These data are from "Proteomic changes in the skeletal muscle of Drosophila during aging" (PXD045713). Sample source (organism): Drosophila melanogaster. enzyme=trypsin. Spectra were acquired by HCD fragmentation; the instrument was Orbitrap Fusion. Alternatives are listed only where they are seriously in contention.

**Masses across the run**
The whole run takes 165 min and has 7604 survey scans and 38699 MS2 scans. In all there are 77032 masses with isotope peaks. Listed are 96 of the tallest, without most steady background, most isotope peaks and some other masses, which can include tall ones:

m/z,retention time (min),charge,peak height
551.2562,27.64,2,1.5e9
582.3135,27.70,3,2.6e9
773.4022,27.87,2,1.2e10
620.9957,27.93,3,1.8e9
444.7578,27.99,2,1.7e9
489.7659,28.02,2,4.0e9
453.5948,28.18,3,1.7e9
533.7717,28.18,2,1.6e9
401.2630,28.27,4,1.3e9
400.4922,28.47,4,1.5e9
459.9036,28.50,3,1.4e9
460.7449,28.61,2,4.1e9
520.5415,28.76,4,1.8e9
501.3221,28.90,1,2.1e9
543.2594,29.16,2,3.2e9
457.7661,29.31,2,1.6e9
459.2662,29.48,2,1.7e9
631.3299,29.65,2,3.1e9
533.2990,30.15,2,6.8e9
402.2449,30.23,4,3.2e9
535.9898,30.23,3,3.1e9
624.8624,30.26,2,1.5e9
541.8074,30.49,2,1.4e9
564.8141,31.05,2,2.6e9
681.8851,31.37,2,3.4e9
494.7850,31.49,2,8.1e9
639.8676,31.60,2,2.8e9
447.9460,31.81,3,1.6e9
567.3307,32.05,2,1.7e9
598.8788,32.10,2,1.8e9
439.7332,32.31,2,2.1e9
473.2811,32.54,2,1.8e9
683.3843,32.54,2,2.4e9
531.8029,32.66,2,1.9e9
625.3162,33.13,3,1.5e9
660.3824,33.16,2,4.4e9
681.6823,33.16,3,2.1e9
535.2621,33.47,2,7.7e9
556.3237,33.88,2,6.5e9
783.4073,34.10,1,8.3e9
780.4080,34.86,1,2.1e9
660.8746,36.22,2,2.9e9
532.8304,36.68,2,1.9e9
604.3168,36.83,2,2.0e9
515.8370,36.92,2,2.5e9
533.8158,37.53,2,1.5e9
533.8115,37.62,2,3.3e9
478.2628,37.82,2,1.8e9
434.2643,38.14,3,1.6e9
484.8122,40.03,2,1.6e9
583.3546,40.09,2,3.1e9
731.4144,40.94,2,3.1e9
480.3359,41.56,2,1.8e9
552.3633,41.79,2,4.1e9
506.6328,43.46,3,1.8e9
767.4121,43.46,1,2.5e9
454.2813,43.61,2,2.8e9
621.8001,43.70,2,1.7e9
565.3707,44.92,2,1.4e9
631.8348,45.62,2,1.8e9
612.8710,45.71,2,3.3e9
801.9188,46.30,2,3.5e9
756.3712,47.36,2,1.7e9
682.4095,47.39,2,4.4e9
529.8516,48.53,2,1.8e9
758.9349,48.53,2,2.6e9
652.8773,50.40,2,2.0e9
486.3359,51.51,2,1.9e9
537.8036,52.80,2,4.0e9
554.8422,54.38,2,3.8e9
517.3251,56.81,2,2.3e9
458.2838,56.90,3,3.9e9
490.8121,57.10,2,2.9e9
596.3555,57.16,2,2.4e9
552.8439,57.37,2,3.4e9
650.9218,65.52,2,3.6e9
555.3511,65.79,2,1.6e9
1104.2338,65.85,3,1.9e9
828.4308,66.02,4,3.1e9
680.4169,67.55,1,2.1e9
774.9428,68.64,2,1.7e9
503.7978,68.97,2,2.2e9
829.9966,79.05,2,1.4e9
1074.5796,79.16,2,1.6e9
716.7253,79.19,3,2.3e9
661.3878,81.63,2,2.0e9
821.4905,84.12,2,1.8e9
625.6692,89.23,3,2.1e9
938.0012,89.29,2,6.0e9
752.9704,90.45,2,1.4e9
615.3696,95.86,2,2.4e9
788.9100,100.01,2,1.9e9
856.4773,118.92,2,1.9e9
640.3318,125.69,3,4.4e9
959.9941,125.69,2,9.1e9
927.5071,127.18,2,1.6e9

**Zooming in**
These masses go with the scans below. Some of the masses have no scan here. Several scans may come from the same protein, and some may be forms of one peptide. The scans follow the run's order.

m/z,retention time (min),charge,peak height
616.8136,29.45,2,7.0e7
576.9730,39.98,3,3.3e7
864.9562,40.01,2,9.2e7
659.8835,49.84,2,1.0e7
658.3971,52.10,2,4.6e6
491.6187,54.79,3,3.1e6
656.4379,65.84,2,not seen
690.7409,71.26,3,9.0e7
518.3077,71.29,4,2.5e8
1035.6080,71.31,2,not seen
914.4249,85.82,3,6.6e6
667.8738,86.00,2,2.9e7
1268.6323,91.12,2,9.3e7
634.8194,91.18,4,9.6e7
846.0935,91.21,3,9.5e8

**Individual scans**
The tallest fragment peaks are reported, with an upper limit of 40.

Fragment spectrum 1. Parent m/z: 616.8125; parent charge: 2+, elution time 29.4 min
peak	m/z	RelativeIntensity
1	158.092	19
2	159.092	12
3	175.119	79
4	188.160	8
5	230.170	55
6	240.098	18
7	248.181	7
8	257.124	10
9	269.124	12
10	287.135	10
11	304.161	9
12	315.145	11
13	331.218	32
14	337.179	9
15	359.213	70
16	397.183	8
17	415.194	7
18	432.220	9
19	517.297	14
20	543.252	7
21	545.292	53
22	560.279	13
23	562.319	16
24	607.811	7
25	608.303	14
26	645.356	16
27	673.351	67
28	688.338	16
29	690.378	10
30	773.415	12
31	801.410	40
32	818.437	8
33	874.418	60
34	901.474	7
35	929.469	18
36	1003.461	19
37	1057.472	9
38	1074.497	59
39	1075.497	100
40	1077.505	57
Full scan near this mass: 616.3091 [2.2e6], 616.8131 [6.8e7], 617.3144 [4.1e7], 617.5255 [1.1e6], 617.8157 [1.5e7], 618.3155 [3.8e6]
Match: [TMT6plex]-EWQQQER (99%)
Source protein: Tiggrin (Tig, Q9VMD9)
Marked peaks: y1 (175.12), y2 (304.16), y3 (432.22), y4 (560.28), y5 (688.34), y6 (874.42), b1 (359.21), b2 (545.29), b3 (673.35), b4 (801.41), b5 (929.47), y1-NH3 (158.09), y2-NH3 (287.14), y3-NH3 (415.19), y4-NH3 (543.25), a1 (331.22), a2 (517.30), a3 (645.36), a4 (773.42), a5 (901.47), precursor-H2O 2+ (607.81), precursor-NH3 2+ (608.30), internal QQ (257.12), internal WQ (315.15), Imm-W (159.09), intact tag (230.17)

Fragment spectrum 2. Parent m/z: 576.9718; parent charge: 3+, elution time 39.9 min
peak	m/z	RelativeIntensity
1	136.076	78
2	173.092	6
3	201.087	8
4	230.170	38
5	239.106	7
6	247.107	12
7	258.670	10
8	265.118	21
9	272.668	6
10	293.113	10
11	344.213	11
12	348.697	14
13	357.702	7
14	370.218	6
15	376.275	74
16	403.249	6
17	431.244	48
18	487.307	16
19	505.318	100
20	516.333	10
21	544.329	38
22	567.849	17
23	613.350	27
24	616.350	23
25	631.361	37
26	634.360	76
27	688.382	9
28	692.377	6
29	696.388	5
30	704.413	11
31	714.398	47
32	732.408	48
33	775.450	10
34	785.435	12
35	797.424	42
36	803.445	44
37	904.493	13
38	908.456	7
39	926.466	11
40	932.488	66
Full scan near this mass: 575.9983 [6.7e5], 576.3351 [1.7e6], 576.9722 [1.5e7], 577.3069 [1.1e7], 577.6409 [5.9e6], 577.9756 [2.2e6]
Match: [TMT6plex]-NSLSTAEYEEK[TMT6plex] (99%)
Source protein: Tiggrin (Tig, Q9VMD9)
Marked peaks: y1 (376.28), y2 (505.32), y3 (634.36), y4 (797.42), y5 (926.47), b1 (344.21), b2 (431.24), b3 (544.33), b4 (631.36), b5 (732.41), b6 (803.45), b7 (932.49), y2-H2O (487.31), y3-H2O (616.35), y5-H2O (908.46), b4-H2O (613.35), b5-H2O (714.40), b6-H2O (785.44), a2 (403.25), a3 (516.33), a5 (704.41), a6 (775.45), a7 (904.49), internal TA (173.09), internal AE (201.09), internal EY-CO (265.12), internal EY (293.11), Imm-Y (136.08), intact tag (230.17)

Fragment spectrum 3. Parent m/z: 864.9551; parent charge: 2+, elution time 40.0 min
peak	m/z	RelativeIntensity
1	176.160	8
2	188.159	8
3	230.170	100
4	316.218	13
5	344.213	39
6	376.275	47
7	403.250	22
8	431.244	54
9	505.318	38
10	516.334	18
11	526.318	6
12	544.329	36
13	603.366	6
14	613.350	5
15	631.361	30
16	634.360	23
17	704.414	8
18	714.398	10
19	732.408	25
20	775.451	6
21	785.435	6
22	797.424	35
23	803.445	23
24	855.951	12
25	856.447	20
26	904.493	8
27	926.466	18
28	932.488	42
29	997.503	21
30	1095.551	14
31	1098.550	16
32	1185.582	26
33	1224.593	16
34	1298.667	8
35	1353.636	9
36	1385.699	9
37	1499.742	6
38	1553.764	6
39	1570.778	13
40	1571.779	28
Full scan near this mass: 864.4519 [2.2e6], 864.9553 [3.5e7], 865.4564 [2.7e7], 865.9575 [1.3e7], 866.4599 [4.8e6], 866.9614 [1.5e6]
Same neutral mass as scan 2, in a different charge state and at about the same time. Recurring here: scan 2's b5, b6, b7, y1, y2, y3, y4 and y5.
Match: [TMT6plex]-NSLSTAEYEEK[TMT6plex] (99%)
Source protein: Tiggrin (Tig, Q9VMD9)
Marked peaks: y1 (376.28), y2 (505.32), y3 (634.36), y4 (797.42), y5 (926.47), y6 (997.50), y7 (1098.55), y8 (1185.58), y9 (1298.67), y10 (1385.70), b1 (344.21), b2 (431.24), b3 (544.33), b4 (631.36), b5 (732.41), b6 (803.45), b7 (932.49), b8 (1095.55), b9 (1224.59), b10 (1353.64), b3-H2O (526.32), b4-H2O (613.35), b5-H2O (714.40), b6-H2O (785.44), a1 (316.22), a2 (403.25), a3 (516.33), a4 (603.37), a5 (704.41), a6 (775.45), a7 (904.49), precursor-H2O 2+ (855.95), precursor-NH3 2+ (856.45), intact tag (230.17)

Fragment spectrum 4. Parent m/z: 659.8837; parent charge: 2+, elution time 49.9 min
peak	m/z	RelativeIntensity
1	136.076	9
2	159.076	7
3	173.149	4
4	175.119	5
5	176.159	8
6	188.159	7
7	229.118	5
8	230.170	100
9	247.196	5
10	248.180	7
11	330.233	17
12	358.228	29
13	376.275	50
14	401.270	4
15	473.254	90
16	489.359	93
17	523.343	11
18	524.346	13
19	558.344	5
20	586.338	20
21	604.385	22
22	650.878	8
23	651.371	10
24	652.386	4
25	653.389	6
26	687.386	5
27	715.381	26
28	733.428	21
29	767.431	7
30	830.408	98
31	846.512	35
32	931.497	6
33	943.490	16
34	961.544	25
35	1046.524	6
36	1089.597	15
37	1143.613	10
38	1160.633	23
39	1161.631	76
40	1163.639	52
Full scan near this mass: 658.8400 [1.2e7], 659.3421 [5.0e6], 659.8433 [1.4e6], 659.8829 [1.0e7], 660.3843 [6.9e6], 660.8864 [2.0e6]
Match: [TMT6plex]-QDIEDLK[TMT6plex] (99%)
Source protein: Germ cell-expressed bHLH-PAS, isoform C (gce, Q9VXW7)
Marked peaks: y1 (376.28), y2 (489.36), y3 (604.39), y4 (733.43), y5 (846.51), y6 (961.54), b1 (358.23), b2 (473.25), b3 (586.34), b4 (715.38), b5 (830.41), b6 (943.49), a1 (330.23), a3 (558.34), a4 (687.39), precursor-H2O 2+ (650.88), precursor-NH3 2+ (651.37), internal DI (229.12), intact tag (230.17)

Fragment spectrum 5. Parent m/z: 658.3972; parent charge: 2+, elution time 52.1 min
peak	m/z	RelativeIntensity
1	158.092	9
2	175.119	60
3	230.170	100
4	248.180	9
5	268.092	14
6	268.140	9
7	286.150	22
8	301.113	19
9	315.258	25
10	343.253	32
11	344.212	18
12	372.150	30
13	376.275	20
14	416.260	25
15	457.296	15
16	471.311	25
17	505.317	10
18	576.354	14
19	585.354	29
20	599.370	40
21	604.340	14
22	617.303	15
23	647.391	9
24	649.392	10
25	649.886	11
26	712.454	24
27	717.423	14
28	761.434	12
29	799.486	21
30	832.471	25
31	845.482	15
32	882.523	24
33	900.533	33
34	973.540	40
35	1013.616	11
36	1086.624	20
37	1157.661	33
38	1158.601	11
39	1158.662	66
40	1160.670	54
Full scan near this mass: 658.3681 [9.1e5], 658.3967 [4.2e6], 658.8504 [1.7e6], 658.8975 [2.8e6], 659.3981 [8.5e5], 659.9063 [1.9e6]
Match: [TMT6plex]-LQQLSTIQR (99%)
Source protein: LD39455p (Dmel\CG1951, Q9VAR0)
Marked peaks: y1 (175.12), y3 (416.26), y5 (604.34), y6 (717.42), y7 (845.48), y8 (973.54), b1 (343.25), b2 (471.31), b3 (599.37), b4 (712.45), b5 (799.49), b6 (900.53), b7 (1013.62), y1-NH3 (158.09), y2-NH3 (286.15), b6-H2O (882.52), a1 (315.26), precursor-H2O 2+ (649.39), precursor-NH3 2+ (649.89), intact tag (230.17)

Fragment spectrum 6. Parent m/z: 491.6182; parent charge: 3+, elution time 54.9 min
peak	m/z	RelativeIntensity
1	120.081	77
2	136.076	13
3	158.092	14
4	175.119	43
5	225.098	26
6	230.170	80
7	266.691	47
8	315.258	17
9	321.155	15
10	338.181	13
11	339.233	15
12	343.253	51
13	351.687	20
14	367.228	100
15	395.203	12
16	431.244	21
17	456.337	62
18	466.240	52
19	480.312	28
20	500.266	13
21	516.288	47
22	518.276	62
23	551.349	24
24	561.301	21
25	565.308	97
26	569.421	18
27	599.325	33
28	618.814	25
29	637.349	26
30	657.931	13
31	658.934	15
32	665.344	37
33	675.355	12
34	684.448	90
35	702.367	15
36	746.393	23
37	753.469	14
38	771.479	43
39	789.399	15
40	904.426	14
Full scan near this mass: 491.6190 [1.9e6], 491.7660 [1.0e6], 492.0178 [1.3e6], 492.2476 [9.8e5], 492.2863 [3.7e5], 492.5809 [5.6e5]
Match: [TMT6plex]-LIIDSHVQYR (99%)
Source protein: Pre-mRNA-processing-splicing factor 8 (Prp8, A1Z8U0)
Marked peaks: y1 (175.12), y2 (338.18), y3 (466.24), y4 (565.31), y5 (702.37), y5 2+ (351.69), y6 (789.40), y6 2+ (395.20), y7 (904.43), b1 (343.25), b2 (456.34), b3 (569.42), b4 (684.45), b5 (771.48), y1-NH3 (158.09), y2-NH3 (321.16), b5-H2O (753.47), a1 (315.26), internal SH (225.10), Imm-Y (136.08), intact tag (230.17)

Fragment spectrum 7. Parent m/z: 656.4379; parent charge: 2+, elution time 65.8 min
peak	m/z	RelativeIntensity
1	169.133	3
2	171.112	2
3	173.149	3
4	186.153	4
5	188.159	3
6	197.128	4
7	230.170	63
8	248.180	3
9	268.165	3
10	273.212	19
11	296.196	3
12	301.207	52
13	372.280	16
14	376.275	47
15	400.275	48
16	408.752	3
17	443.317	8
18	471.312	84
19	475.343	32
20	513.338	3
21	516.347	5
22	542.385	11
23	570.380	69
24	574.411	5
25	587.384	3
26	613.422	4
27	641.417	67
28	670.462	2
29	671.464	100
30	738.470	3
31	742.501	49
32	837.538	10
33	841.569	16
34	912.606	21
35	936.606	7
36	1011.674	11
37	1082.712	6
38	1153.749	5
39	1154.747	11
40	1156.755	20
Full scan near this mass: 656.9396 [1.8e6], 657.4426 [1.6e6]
Match: [TMT6plex]-AVAVAPVVK[TMT6plex] (99%)
Source protein: RH13984p (Ccp84Ab, Q8SZL4)
Marked peaks: y1 (376.28), y2 (475.34), y3 (574.41), y4 (671.46), y5 (742.50), y6 (841.57), y7 (912.61), y8 (1011.67), b1 (301.21), b2 (400.28), b3 (471.31), b4 (570.38), b5 (641.42), b6 (738.47), b7 (837.54), b8 (936.61), a1 (273.21), a2 (372.28), a3 (443.32), a4 (542.39), a5 (613.42), internal PV-CO (169.13), internal VA (171.11), internal PV (197.13), internal VAP (268.17), internal PVV (296.20), intact tag (230.17)

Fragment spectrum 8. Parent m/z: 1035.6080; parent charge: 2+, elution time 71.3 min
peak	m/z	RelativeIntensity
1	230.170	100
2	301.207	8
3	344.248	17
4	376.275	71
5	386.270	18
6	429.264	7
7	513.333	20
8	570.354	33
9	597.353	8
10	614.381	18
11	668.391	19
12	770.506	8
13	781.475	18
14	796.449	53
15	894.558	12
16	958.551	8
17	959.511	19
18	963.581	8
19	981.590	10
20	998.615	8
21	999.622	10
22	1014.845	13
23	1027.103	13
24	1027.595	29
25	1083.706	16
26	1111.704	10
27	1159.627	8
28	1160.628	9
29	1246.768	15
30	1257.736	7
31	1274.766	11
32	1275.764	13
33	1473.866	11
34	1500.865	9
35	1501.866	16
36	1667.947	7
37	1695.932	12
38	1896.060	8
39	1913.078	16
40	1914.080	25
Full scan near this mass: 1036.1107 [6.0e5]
Match: [TMT6plex]-RVEAILSIYPEGHK[TMT6plex] (99%)
Source protein: GH08937p (ND-24, Q7JYN2)
Marked peaks: y1 (376.28), y2 (513.33), y3 (570.35), y5 (796.45), y6 (959.51), y8 (1159.63), b1 (386.27), b3 (614.38), b7 (998.62), b8 (1111.70), b9 (1274.77), b11 (1500.87), b3-NH3 (597.35), b4-NH3 (668.39), b5-NH3 (781.48), b6-NH3 (894.56), b7-NH3 (981.59), b9-NH3 (1257.74), a8 (1083.71), a9 (1246.77), intact tag (230.17), b7 iso1 (999.62), y8 iso1 (1160.63), b9 iso1 (1275.76), b11 iso1 (1501.87)

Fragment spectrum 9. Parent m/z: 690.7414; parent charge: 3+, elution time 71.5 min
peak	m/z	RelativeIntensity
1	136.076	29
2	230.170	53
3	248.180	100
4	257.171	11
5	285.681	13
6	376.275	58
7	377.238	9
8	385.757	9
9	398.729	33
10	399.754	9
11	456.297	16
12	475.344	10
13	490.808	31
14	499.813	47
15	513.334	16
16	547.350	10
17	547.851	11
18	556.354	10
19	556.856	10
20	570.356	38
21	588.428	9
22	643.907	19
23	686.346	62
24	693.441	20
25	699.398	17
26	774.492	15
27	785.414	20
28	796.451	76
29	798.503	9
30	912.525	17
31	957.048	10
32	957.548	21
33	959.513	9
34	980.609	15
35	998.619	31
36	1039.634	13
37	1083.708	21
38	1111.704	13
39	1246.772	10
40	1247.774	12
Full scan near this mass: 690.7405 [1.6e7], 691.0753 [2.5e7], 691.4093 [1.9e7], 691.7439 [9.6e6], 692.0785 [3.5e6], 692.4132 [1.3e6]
Same neutral mass as scan 8, at another charge and at about the same time. Shared peaks include that scan's b7, b8, y1, y2, y3, y5 and y6.
Match: [TMT6plex]-RVEAILSIYPEGHK[TMT6plex] (99%)
Source protein: GH08937p (ND-24, Q7JYN2)
Marked peaks: y1 (376.28), y2 (513.33), y2 2+ (257.17), y3 (570.36), y3 2+ (285.68), y4 (699.40), y5 (796.45), y5 2+ (398.73), y6 (959.51), b5 (798.50), b5 2+ (399.75), b6 2+ (456.30), b7 (998.62), b7 2+ (499.81), b8 (1111.70), b8 2+ (556.35), b7-H2O (980.61), b7-H2O 2+ (490.81), b8-H2O 2+ (547.35), a8 (1083.71), Imm-Y (136.08), intact tag (230.17), b8-H2O 2+ iso1 (547.85), b8 2+ iso1 (556.86)

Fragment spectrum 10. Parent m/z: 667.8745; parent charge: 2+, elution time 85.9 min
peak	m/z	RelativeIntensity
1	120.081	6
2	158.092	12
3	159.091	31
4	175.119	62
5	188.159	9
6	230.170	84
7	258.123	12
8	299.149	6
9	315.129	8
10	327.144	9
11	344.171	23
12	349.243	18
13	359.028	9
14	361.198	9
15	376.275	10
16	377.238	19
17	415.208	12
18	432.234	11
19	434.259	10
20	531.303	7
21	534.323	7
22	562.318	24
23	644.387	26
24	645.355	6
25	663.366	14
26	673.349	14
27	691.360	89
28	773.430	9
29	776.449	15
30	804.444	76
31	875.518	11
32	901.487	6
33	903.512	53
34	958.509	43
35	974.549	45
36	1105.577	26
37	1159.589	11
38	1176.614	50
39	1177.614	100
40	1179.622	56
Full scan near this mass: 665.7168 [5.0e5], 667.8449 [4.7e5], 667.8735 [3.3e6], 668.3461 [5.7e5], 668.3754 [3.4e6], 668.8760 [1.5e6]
Match: [TMT6plex]-FGQELVAWR (99%)
Source protein: Tiggrin (Tig, Q9VMD9)
Marked peaks: y1 (175.12), y2 (361.20), y3 (432.23), y4 (531.30), y5 (644.39), y6 (773.43), y7 (901.49), y8 (958.51), b1 (377.24), b2 (434.26), b3 (562.32), b4 (691.36), b5 (804.44), b6 (903.51), b7 (974.55), y1-NH3 (158.09), y2-NH3 (344.17), y3-NH3 (415.21), b4-H2O (673.35), a1 (349.24), a3 (534.32), a4 (663.37), a5 (776.45), a6 (875.52), internal AW (258.12), internal GQE (315.13), Imm-F (120.08), Imm-W (159.09), intact tag (230.17)

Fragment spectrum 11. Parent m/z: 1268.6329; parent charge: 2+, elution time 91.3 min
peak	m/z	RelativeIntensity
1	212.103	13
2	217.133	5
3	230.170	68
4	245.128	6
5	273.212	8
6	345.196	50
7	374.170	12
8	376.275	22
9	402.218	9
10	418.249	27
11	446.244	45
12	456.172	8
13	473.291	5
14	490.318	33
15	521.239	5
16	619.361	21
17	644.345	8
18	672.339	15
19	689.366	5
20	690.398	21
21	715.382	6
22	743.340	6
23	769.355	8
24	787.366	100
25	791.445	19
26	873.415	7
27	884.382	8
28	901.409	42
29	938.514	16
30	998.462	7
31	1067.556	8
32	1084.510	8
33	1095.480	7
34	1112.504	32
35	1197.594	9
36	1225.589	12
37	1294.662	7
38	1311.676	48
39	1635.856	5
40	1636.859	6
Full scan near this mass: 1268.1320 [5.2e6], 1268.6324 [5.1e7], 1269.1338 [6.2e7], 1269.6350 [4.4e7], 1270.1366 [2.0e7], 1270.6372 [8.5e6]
Match: [TMT6plex]-DTPEDNPNIPFEFTAENK[TMT6plex] (99%)
Source protein: GH08937p (ND-24, Q7JYN2)
Marked peaks: y1 (376.28), y2 (490.32), y3 (619.36), y4 (690.40), y5 (791.45), y6 (938.51), y7 (1067.56), y9 (1311.68), y12 (1635.86), b1 (345.20), b2 (446.24), b4 (672.34), b5 (787.37), b6 (901.41), b7 (998.46), b8 (1112.50), b9 (1225.59), y2-NH3 (473.29), y8-NH3 (1197.59), y9-NH3 (1294.66), b5-H2O (769.36), b6-NH3 (884.38), b8-NH3 (1095.48), a2 (418.25), a4 (644.35), a6 (873.42), a8 (1084.51), internal NP (212.10), internal PF-CO (217.13), internal PF (245.13), internal PFE (374.17), internal PEDN (456.17), internal PFEF (521.24), intact tag (230.17), y12 iso1 (1636.86)

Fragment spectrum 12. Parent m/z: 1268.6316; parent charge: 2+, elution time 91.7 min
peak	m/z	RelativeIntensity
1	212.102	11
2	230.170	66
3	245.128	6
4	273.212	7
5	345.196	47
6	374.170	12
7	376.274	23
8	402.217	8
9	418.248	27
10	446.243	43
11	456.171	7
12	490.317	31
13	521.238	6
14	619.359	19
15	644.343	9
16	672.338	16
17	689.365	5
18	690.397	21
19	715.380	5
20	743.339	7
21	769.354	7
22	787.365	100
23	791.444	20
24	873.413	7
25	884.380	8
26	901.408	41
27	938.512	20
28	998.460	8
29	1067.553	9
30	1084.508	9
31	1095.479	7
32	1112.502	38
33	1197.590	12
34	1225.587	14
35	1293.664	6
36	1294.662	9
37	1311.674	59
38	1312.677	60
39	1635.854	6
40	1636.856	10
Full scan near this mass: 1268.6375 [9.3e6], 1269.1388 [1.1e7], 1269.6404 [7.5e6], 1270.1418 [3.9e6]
The same precursor as scan 11 and at about the same time. Recurring here: scan 11's y2, y3, y4, y5, y6, y7, y9 and y12.
Match: [TMT6plex]-DTPEDNPNIPFEFTAENK[TMT6plex] (99%)
Source protein: GH08937p (ND-24, Q7JYN2)
Marked peaks: y1 (376.27), y2 (490.32), y3 (619.36), y4 (690.40), y5 (791.44), y6 (938.51), y7 (1067.55), y9 (1311.67), y12 (1635.85), b1 (345.20), b2 (446.24), b4 (672.34), b5 (787.37), b6 (901.41), b7 (998.46), b8 (1112.50), b9 (1225.59), y8-NH3 (1197.59), y9-H2O (1293.66), b5-H2O (769.35), b6-NH3 (884.38), b8-NH3 (1095.48), a2 (418.25), a4 (644.34), a6 (873.41), a8 (1084.51), internal NP (212.10), internal PF (245.13), internal PFE (374.17), internal PEDN (456.17), internal PFEF (521.24), intact tag (230.17), y9 iso1 (1312.68), y12 iso1 (1636.86)

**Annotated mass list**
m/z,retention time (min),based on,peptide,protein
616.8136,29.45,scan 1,[TMT6plex]-EWQQQER,Tig
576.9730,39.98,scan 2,[TMT6plex]-NSLSTAEYEEK[TMT6plex],Tig
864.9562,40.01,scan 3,[TMT6plex]-NSLSTAEYEEK[TMT6plex],Tig
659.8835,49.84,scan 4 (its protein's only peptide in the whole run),[TMT6plex]-QDIEDLK[TMT6plex],gce (rests on one peptide)
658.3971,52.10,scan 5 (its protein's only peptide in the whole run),[TMT6plex]-LQQLSTIQR,LD39455p (Q9VAR0) (rests on one peptide)
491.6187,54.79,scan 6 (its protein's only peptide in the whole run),[TMT6plex]-LIIDSHVQYR,Prp8 (rests on one peptide)
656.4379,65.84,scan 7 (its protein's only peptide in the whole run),[TMT6plex]-AVAVAPVVK[TMT6plex],Ccp84Ab (rests on one peptide)
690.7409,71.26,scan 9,[TMT6plex]-RVEAILSIYPEGHK[TMT6plex],ND-24
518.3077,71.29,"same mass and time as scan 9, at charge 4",[TMT6plex]-RVEAILSIYPEGHK[TMT6plex],ND-24
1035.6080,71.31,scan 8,[TMT6plex]-RVEAILSIYPEGHK[TMT6plex],ND-24
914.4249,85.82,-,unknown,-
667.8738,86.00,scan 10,[TMT6plex]-FGQELVAWR,Tig
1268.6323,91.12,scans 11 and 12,[TMT6plex]-DTPEDNPNIPFEFTAENK[TMT6plex],ND-24
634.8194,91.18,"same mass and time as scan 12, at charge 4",[TMT6plex]-DTPEDNPNIPFEFTAENK[TMT6plex],ND-24
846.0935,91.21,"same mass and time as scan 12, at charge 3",[TMT6plex]-DTPEDNPNIPFEFTAENK[TMT6plex],ND-24

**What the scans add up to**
- Scans 1, 2, 3 and 10: 3 peptides of Tiggrin (Tig, Q9VMD9). These scans cover residues 782-788, 1236-1246 and 1937-1945 of its 2188 residues.
- Scans 8, 9, 11 and 12: 2 peptides of GH08937p (ND-24, Q7JYN2). These scans cover residues 63-80 and 82-95 of its 269 residues.